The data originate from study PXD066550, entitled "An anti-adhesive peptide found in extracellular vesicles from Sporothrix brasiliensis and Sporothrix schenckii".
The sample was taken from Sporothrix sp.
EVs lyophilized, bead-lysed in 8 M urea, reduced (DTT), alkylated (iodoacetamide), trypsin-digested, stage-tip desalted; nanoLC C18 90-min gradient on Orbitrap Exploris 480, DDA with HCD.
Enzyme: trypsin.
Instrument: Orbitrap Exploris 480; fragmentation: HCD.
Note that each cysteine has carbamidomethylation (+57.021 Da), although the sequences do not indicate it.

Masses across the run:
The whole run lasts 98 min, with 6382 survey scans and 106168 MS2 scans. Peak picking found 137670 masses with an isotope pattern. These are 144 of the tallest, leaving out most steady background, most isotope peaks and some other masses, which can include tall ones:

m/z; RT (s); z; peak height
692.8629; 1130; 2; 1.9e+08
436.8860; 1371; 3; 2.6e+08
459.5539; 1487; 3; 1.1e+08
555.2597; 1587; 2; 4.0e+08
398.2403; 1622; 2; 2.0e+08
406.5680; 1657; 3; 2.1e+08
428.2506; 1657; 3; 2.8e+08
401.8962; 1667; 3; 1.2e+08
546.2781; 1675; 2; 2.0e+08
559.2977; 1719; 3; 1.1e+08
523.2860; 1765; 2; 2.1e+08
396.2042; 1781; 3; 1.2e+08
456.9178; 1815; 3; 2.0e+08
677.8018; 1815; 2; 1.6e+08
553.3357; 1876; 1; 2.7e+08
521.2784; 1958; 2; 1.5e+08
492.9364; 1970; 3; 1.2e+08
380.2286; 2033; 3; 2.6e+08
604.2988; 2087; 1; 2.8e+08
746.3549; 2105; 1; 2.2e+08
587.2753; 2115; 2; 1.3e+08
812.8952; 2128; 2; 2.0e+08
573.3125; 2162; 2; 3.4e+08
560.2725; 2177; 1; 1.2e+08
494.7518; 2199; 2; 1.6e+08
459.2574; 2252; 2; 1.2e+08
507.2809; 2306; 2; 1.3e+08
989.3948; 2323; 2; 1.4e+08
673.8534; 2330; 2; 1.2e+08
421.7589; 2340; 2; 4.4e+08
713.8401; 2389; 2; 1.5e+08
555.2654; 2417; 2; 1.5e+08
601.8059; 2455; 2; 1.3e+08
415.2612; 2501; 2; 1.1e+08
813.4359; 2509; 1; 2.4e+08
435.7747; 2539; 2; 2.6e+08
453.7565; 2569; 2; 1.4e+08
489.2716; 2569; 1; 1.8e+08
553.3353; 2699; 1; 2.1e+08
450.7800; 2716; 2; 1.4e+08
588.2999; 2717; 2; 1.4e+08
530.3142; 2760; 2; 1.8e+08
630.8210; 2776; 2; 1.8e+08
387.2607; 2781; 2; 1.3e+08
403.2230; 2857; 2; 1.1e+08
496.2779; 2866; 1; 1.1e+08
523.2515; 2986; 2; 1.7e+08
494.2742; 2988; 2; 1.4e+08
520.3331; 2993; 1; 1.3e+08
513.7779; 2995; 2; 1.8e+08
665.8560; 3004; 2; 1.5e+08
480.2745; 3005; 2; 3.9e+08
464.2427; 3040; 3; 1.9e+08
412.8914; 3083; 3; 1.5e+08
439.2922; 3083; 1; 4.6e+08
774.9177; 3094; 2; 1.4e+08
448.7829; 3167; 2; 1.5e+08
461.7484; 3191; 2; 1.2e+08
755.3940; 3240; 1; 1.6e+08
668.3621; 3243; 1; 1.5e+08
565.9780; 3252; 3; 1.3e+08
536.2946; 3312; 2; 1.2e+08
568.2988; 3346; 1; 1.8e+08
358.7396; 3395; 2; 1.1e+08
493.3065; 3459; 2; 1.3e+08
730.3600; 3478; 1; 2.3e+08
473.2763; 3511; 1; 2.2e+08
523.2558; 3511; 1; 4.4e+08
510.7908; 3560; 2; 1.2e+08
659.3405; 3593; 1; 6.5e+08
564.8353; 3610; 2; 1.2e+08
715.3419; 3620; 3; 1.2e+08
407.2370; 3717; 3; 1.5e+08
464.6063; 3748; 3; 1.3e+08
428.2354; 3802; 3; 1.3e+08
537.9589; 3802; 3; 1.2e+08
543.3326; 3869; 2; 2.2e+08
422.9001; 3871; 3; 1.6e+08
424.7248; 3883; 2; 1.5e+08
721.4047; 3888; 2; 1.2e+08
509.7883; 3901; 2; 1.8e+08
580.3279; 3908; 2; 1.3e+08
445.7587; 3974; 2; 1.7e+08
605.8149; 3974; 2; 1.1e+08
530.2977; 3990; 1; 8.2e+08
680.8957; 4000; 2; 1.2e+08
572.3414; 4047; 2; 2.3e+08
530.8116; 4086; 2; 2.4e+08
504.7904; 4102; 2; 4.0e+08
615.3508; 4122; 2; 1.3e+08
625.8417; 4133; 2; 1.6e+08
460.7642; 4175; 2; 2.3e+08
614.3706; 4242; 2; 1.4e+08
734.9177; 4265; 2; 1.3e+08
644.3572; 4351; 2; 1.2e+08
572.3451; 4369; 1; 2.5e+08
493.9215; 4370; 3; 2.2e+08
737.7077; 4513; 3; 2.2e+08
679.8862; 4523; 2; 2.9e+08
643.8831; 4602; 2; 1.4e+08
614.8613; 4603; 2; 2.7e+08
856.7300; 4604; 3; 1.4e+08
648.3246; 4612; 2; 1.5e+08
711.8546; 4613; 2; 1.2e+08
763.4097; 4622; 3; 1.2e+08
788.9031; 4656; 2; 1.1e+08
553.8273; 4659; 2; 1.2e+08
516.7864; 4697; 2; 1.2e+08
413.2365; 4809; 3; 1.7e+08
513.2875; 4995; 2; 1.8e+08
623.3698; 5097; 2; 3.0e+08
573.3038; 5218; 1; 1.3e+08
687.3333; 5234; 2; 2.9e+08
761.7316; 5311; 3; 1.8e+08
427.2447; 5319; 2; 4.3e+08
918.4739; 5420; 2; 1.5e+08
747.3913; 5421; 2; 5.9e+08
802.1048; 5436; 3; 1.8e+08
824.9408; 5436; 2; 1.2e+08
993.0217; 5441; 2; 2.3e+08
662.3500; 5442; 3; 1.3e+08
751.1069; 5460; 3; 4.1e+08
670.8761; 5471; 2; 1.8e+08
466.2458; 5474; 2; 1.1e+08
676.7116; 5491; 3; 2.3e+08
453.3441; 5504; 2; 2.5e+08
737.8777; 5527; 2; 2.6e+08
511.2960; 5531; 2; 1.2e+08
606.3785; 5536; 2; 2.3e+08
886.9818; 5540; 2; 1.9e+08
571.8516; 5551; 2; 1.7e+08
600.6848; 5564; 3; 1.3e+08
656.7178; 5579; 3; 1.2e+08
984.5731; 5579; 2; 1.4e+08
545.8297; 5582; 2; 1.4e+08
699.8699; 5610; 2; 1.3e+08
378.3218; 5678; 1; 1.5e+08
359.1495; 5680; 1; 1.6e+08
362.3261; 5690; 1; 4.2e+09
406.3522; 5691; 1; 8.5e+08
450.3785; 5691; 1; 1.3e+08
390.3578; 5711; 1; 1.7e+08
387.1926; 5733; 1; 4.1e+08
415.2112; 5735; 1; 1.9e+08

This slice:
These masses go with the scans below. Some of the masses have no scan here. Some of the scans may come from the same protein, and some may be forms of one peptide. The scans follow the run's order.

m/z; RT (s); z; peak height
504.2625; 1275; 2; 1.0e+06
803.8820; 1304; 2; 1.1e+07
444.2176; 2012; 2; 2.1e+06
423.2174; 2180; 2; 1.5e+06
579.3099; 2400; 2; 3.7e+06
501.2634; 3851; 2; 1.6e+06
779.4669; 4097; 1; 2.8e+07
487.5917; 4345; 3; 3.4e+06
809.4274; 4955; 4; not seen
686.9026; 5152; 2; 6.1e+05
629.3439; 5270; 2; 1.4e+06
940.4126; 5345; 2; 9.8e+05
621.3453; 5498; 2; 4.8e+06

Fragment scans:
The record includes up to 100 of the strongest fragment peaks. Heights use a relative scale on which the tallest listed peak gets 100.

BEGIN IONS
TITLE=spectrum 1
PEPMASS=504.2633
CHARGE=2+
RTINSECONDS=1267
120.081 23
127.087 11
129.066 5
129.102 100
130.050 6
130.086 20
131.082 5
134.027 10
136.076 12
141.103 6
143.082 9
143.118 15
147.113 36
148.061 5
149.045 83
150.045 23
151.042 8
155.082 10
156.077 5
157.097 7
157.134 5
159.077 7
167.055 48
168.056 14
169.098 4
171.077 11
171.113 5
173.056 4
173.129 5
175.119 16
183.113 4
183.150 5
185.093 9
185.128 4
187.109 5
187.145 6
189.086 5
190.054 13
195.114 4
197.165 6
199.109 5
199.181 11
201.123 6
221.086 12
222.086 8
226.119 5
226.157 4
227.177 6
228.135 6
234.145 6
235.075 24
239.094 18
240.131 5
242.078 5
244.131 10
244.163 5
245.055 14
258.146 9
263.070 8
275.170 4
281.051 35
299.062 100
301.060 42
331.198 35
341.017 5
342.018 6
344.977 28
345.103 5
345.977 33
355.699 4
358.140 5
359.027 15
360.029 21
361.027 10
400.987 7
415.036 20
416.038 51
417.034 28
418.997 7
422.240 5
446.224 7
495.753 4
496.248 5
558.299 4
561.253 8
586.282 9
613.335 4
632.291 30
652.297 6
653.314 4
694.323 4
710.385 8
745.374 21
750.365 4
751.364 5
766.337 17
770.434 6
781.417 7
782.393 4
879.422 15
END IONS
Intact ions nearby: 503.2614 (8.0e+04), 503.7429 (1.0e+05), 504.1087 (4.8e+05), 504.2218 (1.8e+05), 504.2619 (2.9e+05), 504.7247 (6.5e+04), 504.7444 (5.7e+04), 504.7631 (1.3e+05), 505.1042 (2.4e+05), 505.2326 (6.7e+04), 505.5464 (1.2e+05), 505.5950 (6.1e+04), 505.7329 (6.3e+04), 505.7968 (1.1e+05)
Matched peaks:
147.113: y1 +K
275.170: y2 +Q
422.240: y3 +F
652.297: y5 +DD
766.337: y6 +N
879.422: y7 +L
586.282: b5
129.102: y1-18
130.086: y1-17
258.146: y2-17
495.753: prec-17^2
120.081: imm. F
Best candidate: KLNDDFQK
Confidence: 0.90

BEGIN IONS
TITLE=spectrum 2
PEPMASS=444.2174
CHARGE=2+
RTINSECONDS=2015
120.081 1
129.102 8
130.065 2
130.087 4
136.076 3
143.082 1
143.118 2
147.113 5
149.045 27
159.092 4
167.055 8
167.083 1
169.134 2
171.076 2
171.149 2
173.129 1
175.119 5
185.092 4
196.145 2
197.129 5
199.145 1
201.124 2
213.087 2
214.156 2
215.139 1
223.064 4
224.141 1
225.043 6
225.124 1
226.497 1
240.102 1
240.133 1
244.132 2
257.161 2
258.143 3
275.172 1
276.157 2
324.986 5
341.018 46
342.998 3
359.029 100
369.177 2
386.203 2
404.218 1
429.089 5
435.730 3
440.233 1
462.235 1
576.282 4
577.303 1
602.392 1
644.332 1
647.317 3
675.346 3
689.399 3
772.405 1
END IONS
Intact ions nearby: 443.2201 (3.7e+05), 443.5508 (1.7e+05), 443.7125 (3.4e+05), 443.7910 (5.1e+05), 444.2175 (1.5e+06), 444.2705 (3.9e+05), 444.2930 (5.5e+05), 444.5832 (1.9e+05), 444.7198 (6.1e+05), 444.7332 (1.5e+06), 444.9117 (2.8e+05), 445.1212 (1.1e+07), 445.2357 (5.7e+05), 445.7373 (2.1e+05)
Matched peaks:
147.113: y1 +K
276.157: y2 +E
462.235: y3 +W
576.282: y4 +N
675.346: y5 +V
772.405: y6 +P
213.087: b2 +DP
129.102: y1-18
130.087: y1-17
258.143: y2-18
185.092: a2
159.092: imm. W
Best candidate: DPVNWEK
Confidence: 0.90

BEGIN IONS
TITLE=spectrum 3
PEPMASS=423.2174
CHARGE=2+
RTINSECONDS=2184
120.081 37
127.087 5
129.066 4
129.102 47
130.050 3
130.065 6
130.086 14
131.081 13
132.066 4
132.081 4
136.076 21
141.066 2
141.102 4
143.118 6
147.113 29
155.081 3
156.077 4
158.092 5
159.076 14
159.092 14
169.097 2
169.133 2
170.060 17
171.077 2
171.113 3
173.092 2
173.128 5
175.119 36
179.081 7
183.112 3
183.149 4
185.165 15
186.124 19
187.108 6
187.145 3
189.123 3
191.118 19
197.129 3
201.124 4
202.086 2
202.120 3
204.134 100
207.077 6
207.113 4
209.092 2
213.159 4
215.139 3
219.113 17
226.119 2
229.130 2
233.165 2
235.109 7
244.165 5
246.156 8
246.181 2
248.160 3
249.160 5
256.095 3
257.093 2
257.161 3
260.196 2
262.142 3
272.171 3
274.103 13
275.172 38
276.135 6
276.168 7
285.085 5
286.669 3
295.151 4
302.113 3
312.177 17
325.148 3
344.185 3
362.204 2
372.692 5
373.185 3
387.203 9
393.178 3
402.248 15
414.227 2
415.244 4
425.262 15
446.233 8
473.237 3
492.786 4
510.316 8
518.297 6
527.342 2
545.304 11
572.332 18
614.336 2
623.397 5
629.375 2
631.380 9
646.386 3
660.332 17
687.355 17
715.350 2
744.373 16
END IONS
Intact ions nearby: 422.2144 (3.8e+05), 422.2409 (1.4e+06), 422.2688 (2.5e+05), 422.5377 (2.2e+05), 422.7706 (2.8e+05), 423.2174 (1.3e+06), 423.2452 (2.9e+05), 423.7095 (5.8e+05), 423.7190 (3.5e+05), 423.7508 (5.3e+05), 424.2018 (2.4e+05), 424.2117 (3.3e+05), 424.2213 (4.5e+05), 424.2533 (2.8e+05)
Matched peaks:
175.119: y1 +R
312.177: y2 +H
425.262: y3 +I
572.332: y4 +F
286.669: y4^2
687.355: y5 +D
344.185: y5^2
744.373: y6 +G
372.692: y6^2
159.076: b2 +TG
274.103: b3 +D
158.092: y1-17
295.151: y2-17
141.066: b2-18
256.095: b3-18
131.081: a2
120.081: imm. F
Best candidate: TGDFIHR
Confidence: 0.99

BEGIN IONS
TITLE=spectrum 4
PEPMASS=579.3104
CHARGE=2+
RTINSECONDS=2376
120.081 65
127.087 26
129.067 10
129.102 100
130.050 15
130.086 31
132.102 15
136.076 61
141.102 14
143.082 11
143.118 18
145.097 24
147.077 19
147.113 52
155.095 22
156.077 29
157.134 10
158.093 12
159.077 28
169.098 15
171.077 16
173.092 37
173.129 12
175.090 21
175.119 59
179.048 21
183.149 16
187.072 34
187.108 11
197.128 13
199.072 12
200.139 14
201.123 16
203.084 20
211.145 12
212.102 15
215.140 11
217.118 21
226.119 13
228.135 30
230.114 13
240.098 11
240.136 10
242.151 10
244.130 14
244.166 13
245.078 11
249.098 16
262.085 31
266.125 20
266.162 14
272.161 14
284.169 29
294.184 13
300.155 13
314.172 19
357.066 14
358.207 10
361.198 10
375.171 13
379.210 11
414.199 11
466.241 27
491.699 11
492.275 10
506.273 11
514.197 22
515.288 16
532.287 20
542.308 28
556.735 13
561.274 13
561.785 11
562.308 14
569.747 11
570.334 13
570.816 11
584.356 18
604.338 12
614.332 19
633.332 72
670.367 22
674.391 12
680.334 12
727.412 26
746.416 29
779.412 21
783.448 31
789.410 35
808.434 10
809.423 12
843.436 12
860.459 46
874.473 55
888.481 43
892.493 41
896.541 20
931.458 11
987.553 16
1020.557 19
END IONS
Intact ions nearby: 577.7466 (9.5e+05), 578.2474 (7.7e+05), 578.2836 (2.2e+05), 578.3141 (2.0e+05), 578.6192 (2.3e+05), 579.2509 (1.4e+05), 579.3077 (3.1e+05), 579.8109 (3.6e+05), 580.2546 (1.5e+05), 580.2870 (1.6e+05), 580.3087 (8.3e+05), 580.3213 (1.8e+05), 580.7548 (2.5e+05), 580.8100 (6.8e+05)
Matched peaks:
175.119: y1 +R
542.308: y6
670.367: y7 +Q
783.448: y8 +L
896.541: y9 +I
262.085: b2 +TC
375.171: b3 +I
158.093: y1-17
Best candidate: TCILQGPAAAR
Confidence: 0.90
Further peaks fit a co-eluting peptide: DALNITAQSAR [z=2] - b2 187.072, b3 300.155, b4 414.199, y5 532.287, y6 633.332, y7 746.416, y8 860.459

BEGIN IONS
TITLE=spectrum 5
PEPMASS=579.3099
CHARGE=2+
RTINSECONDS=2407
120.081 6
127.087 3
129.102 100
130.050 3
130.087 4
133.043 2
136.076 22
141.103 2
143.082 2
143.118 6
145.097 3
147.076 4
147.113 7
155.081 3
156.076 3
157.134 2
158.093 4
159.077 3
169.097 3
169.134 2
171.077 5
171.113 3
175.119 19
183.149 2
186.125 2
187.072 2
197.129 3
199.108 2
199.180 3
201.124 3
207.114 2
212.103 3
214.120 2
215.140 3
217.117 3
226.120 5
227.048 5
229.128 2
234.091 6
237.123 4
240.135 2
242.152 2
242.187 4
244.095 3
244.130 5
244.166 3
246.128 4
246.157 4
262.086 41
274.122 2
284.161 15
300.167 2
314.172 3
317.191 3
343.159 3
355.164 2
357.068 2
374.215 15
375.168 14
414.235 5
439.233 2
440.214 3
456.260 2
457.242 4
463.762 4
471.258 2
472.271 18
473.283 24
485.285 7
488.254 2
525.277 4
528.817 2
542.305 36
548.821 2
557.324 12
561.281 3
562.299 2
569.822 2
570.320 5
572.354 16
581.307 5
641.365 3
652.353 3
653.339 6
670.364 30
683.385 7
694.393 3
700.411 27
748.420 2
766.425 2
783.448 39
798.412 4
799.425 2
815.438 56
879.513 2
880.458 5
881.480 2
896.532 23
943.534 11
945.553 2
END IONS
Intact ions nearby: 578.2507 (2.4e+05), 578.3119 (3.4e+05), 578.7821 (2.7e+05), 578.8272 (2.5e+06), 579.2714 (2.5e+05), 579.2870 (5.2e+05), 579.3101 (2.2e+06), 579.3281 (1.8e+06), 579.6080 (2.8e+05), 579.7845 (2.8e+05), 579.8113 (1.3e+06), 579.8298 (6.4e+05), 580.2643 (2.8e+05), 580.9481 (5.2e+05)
Same precursor as scan 4. The peaks in common include that scan's b2, b3, y1, y6, y7, y8 and y9.
Matched peaks:
175.119: y1 +R
246.157: y2 +A
317.191: y3 +A
485.285: y5 +PA
542.305: y6 +G
670.364: y7 +Q
783.448: y8 +L
896.532: y9 +I
262.086: b2 +TC
375.168: b3 +I
488.254: b4 +L
158.093: y1-17
229.128: y2-17
300.167: y3-17
525.277: y6-17
653.339: y7-17
766.425: y8-17
879.513: y9-17
234.091: a2
214.120: internal AAA
226.120: internal GPA
240.135: internal PAA
133.043: imm. C(cam)
Best candidate: TCILQGPAAAR
Confidence: 0.99

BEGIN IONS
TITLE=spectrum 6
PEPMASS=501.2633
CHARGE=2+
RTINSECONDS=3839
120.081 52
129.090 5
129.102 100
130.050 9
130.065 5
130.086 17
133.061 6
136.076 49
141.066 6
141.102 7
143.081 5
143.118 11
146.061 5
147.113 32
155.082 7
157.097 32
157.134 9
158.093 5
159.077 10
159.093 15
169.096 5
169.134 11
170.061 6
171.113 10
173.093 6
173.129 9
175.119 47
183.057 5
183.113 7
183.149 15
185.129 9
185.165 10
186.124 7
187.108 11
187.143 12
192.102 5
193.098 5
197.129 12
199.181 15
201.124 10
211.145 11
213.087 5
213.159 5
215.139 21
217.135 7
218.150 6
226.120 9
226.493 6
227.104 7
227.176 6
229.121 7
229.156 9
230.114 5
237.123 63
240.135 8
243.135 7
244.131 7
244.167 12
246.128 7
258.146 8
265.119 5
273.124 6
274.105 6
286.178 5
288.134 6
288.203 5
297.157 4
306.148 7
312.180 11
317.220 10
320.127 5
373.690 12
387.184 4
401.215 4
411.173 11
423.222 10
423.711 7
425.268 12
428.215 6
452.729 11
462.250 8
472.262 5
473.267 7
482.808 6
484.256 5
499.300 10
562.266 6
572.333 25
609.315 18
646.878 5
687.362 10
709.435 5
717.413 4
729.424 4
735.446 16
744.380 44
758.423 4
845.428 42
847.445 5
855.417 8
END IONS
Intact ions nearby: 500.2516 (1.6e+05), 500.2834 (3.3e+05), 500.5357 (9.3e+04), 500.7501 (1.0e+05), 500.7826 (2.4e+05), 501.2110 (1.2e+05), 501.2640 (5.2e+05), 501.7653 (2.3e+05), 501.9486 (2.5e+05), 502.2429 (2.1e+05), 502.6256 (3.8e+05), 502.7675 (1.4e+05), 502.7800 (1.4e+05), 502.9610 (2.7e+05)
Relative to scan 3, this peptide measures about 156.09 Da heavier. Recurring here: that scan's y1, y2, y3, y4, y5 and y6.
Matched peaks:
175.119: y1 +R
312.180: y2 +H
425.268: y3 +I
572.333: y4 +F
687.362: y5 +D
744.380: y6 +G
845.428: y7 +T
423.222: y7^2
157.097: b1 +[+43.0058]-L
258.146: b2 +T
158.093: y1-17
240.135: b2-18
297.157: b3-18
129.102: a1
274.105: internal TGD
320.127: internal GDF
120.081: imm. F
Best candidate: [+43.0058]-LTGDFIHR
Confidence: 0.85
Next best: none of these - 0.15

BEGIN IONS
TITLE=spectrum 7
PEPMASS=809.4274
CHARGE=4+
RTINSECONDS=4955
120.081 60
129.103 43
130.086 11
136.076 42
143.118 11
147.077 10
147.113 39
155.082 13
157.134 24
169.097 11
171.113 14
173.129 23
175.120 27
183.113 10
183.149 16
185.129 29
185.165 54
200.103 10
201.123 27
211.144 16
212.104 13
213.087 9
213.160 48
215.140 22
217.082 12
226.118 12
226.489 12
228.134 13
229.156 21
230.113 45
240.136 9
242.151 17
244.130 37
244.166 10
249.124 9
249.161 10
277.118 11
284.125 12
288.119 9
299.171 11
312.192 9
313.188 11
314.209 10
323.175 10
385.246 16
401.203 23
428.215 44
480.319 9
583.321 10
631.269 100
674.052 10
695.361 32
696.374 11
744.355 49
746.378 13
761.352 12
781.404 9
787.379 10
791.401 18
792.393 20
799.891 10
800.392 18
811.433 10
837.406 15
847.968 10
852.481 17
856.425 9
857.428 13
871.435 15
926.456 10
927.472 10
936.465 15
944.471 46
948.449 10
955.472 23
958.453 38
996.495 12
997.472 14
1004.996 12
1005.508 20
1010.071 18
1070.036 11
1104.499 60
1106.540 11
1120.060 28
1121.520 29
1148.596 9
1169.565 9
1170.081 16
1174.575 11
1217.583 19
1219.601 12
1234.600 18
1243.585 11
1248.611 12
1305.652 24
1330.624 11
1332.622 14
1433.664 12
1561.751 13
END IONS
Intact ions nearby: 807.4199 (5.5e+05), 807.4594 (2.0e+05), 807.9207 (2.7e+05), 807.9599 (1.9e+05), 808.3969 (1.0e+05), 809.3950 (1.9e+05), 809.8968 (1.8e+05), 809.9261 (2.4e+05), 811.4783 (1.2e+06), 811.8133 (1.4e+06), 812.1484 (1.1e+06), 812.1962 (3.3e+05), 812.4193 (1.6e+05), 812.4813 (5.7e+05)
Matched peaks:
147.113: y1 +K
1561.751: y13
955.472: y16^2 +GYK
1004.996: y17^2 +V
1120.060: y19^2 +TE
1169.565: y20^2 +V
1248.611: y22^2 +GT
1305.652: y23^2 +N
927.472: y25^3 +AV
213.160: b2 +VI
129.103: y1-18
130.086: y1-17
229.156: y2-17
996.495: y17-17^2
185.165: a2
200.103: internal AGA
228.134: internal GAV
242.151: internal LAG
299.171: internal AGAV
313.188: internal LAGA
120.081: imm. F
136.076: imm. Y
Best candidate: VILAGAVNGTVTEVGYKPELFDRDEENAVK as its M+1 isotope
Confidence: 0.85
Next best: none of these - 0.15

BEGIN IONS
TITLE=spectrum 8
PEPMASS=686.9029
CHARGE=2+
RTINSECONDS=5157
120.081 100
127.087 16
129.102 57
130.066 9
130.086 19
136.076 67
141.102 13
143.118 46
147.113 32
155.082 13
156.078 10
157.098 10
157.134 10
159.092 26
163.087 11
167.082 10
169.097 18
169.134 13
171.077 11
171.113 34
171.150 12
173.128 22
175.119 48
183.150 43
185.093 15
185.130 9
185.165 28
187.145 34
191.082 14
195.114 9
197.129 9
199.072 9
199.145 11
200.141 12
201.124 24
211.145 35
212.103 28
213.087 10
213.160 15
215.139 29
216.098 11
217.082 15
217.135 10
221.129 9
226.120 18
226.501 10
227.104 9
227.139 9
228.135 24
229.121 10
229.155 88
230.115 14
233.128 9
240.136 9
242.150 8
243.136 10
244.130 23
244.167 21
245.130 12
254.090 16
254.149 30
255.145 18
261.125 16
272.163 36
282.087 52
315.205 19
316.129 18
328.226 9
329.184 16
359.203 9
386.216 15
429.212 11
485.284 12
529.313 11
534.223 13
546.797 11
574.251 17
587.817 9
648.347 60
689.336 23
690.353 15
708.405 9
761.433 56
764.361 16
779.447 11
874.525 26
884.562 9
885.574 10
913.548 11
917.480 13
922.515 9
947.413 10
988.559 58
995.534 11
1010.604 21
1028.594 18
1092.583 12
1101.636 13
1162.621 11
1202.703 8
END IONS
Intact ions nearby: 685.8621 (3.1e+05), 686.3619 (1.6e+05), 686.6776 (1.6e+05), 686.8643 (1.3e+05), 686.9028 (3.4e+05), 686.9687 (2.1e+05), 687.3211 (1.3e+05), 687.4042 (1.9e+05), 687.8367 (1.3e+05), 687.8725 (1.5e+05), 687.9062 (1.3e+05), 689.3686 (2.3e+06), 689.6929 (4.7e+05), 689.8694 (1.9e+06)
Matched peaks:
175.119: y1 +R
386.216: y3 +NP
485.284: y4 +V
648.347: y5 +Y
761.433: y6 +I
874.525: y7 +L
988.559: y8 +N
1202.703: y10 +TI
171.113: b2 +GI
272.163: b3 +T
1101.636: b10
255.145: y2-17
254.149: b3-18
143.118: a2
244.167: a3
328.226: internal ITI
329.184: internal TIN
136.076: imm. Y
Best candidate: GITINLIYVNPR
Confidence: 0.99

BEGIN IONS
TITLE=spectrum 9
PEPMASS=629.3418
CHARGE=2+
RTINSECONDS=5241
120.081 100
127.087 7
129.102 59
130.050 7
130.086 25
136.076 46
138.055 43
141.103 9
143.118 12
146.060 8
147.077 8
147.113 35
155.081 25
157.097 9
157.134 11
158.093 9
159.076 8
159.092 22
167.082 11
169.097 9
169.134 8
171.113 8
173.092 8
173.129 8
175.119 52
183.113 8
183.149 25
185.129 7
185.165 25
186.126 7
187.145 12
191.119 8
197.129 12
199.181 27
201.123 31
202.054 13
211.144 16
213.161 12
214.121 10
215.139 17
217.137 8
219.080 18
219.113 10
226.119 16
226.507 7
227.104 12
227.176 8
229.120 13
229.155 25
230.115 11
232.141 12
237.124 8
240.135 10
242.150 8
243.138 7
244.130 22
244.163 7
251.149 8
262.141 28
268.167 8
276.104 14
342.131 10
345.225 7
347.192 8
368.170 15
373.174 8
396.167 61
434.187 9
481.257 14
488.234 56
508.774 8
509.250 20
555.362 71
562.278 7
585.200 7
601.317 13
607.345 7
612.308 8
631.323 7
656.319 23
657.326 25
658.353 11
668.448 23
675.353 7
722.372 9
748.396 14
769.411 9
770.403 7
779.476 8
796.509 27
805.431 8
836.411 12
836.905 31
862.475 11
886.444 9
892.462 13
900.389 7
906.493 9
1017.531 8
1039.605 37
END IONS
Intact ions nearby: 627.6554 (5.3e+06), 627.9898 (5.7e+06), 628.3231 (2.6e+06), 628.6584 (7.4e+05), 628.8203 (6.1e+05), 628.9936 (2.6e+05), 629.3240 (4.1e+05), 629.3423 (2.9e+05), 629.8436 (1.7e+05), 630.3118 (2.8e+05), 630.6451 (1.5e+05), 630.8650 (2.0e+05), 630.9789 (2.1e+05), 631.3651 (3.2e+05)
Matched peaks:
175.119: y1 +R
232.141: y2 +G
345.225: y3 +I
555.362: y5 +PL
668.448: y6 +I
796.509: y7 +Q
1039.605: y9 +GW
219.080: b2 +AM[+15.9949]
276.104: b3 +G
158.093: y1-17
779.476: y7-17
155.081: b2-64
159.092: imm. W
Best candidate: AM[+15.9949]GWQIPLIGR
Confidence: 0.99

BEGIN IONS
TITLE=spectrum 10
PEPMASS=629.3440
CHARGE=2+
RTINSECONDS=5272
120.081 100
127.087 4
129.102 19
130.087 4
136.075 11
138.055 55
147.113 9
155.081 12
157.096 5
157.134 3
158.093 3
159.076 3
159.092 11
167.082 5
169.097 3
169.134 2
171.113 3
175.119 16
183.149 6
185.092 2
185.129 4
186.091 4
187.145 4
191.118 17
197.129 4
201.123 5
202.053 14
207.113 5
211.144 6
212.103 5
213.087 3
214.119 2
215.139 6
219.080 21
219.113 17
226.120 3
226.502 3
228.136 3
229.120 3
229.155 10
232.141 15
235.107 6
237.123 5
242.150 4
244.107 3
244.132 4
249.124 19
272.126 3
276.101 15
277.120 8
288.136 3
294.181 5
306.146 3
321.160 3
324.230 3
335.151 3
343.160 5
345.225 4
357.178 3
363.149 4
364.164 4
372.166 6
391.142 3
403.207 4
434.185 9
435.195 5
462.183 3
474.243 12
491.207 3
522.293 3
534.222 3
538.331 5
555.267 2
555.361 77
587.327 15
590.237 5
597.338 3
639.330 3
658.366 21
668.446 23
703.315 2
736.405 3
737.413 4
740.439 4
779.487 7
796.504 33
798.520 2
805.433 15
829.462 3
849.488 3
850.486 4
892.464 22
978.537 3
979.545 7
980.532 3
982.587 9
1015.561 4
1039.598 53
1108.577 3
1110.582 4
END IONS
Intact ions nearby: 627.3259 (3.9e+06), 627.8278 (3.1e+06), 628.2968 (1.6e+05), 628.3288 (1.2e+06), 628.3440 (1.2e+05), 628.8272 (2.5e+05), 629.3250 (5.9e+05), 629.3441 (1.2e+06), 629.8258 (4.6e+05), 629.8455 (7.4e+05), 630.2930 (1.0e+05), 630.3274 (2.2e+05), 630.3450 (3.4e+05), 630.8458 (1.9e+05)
The same precursor as scan 9. Recurring here: scan 9's b3, y1, y2, y3, y5, y6, y7 and y9.
Matched peaks:
175.119: y1 +R
232.141: y2 +G
345.225: y3 +I
555.361: y5 +PL
668.446: y6 +I
796.504: y7 +Q
982.587: y8 +W
1039.598: y9 +G
219.080: b2 +AM[+15.9949]
276.101: b3 +G
462.183: b4 +W
590.237: b5 +Q
158.093: y1-17
538.331: y5-17
155.081: b2-64
212.103: b3-64
434.185: a4
324.230: internal IPL
372.166: internal GWQ
391.142: internal M[+15.9949]GW
159.092: imm. W
Best candidate: AM[+15.9949]GWQIPLIGR
Confidence: 0.99

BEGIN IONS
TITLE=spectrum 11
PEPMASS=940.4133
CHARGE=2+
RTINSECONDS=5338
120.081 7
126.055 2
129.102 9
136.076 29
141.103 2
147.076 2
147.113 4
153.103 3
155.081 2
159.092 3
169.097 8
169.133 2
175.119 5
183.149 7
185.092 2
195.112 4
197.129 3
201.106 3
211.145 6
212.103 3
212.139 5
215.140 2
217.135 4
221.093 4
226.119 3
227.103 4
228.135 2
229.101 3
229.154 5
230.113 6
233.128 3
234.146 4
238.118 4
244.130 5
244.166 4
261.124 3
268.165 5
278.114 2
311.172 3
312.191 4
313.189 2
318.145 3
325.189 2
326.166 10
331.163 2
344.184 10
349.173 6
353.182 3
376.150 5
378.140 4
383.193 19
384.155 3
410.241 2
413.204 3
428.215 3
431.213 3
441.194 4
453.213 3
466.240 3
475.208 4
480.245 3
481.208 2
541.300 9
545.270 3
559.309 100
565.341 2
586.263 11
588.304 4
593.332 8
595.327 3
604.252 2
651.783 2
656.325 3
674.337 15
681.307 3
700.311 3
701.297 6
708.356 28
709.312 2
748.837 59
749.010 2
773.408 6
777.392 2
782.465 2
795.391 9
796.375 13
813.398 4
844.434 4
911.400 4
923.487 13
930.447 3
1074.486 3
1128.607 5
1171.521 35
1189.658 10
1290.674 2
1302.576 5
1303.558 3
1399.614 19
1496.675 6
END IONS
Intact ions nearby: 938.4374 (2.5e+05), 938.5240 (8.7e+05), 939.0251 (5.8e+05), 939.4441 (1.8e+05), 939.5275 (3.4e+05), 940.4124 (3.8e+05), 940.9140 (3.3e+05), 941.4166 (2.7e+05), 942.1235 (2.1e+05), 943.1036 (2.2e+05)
Matched peaks:
175.119: y1 +R
466.240: y4 +FGS
796.375: y7 +GCL
911.400: y8 +D
1171.521: y10 +PY
586.263: y10^2
1302.576: y11 +M
651.783: y11^2
1399.614: y12 +P
700.311: y12^2
1496.675: y13 +P
748.837: y13^2
221.093: b2 +YG
384.155: b3 +Y
481.208: b4 +P
453.213: a4
318.145: internal GYP
376.150: internal PYD
701.297: internal PPMPYD
120.081: imm. F
136.076: imm. Y
Best candidate: YGYPPMPYDGCLFGSR
Confidence: 0.99

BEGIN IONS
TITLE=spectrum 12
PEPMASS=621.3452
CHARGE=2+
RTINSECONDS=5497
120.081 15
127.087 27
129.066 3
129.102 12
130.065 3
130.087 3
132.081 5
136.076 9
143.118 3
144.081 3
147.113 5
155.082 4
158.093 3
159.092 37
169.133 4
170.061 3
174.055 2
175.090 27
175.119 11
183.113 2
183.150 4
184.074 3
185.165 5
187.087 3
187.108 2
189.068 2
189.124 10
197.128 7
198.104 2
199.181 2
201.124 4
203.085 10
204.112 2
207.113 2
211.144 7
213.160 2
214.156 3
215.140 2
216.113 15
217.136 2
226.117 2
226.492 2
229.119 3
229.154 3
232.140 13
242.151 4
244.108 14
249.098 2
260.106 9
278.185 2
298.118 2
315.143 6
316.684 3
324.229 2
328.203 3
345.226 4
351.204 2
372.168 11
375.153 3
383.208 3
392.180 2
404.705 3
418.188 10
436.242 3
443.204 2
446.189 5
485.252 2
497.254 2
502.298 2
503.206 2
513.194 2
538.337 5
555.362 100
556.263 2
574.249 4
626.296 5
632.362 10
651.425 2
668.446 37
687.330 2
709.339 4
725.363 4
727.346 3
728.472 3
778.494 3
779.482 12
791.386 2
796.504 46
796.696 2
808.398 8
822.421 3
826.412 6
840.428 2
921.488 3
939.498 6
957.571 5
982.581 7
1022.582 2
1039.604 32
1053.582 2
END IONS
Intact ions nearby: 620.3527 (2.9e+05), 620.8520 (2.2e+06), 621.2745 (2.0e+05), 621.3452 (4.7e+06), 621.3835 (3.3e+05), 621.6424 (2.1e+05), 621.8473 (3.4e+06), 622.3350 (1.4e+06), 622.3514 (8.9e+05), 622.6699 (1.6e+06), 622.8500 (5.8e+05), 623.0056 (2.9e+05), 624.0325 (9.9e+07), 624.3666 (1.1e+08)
Compared with scan 9, the neutral mass is about 15.99 Da lighter. Recurring here: that scan's y1, y2, y3, y5, y6, y7 and y9. Shifted by that mass: scan 9's b2 to 203.085, b3 to 260.106.
Matched peaks:
175.119: y1 +R
232.140: y2 +G
345.226: y3 +I
555.362: y5 +PL
278.185: y5^2
668.446: y6 +I
796.504: y7 +Q
982.581: y8 +W
1039.604: y9 +G
203.085: b2 +AM
260.106: b3 +G
446.189: b4 +W
574.249: b5 +Q
687.330: b6 +I
158.093: y1-17
328.203: y3-17
538.337: y5-17
651.425: y6-17
779.482: y7-17
1022.582: y9-17
175.090: a2
418.188: a4
183.150: internal IP-28
189.068: internal MG
211.144: internal IP
214.156: internal QI-28
216.113: internal GW-28
242.151: internal QI
244.108: internal GW
315.143: internal WQ
324.229: internal IPL
372.168: internal GWQ
485.252: internal GWQI
503.206: internal MGWQ
159.092: imm. W
Best candidate: AMGWQIPLIGR
Confidence: 0.99

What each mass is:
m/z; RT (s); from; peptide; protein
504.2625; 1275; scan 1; KLNDDFQK; Beta subunit of fatty acid synthetase (A0ABP0B1J6)
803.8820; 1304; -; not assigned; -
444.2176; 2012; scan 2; DPVNWEK; Beta subunit of fatty acid synthetase (A0ABP0B1J6)
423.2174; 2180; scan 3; TGDFIHR; Beta subunit of fatty acid synthetase (A0ABP0B1J6)
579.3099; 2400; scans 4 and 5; TCILQGPAAAR; Beta subunit of fatty acid synthetase (A0ABP0B1J6)
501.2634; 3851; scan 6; [+43.0058]-LTGDFIHR; Beta subunit of fatty acid synthetase (A0ABP0B1J6)
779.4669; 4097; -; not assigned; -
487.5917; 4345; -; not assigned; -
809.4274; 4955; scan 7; VILAGAVNGTVTEVGYKPELFDRDEENAVK as its M+1 isotope; Beta subunit of fatty acid synthetase (A0ABP0B1J6)
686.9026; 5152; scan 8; GITINLIYVNPR; Beta subunit of fatty acid synthetase (A0ABP0B1J6)
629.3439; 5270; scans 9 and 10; AM[+15.9949]GWQIPLIGR; Beta subunit of fatty acid synthetase (A0ABP0B1J6)
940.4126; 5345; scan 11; YGYPPMPYDGCLFGSR; Beta subunit of fatty acid synthetase (A0ABP0B1J6)
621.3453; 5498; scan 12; AMGWQIPLIGR; Beta subunit of fatty acid synthetase (A0ABP0B1J6)

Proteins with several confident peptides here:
- Scans 1, 2, 3, 4, 5, 6, 7, 8, 9, 10, 11 and 12: 9 peptides of Beta subunit of fatty acid synthetase (FAS1_2, A0ABP0B1J6, Sporothrix eucalyptigena). These scans cover residues 497-503, 539-568, 658-680, 801-816, 906-913, 959-966 and 1065-1075 of its 2109 residues.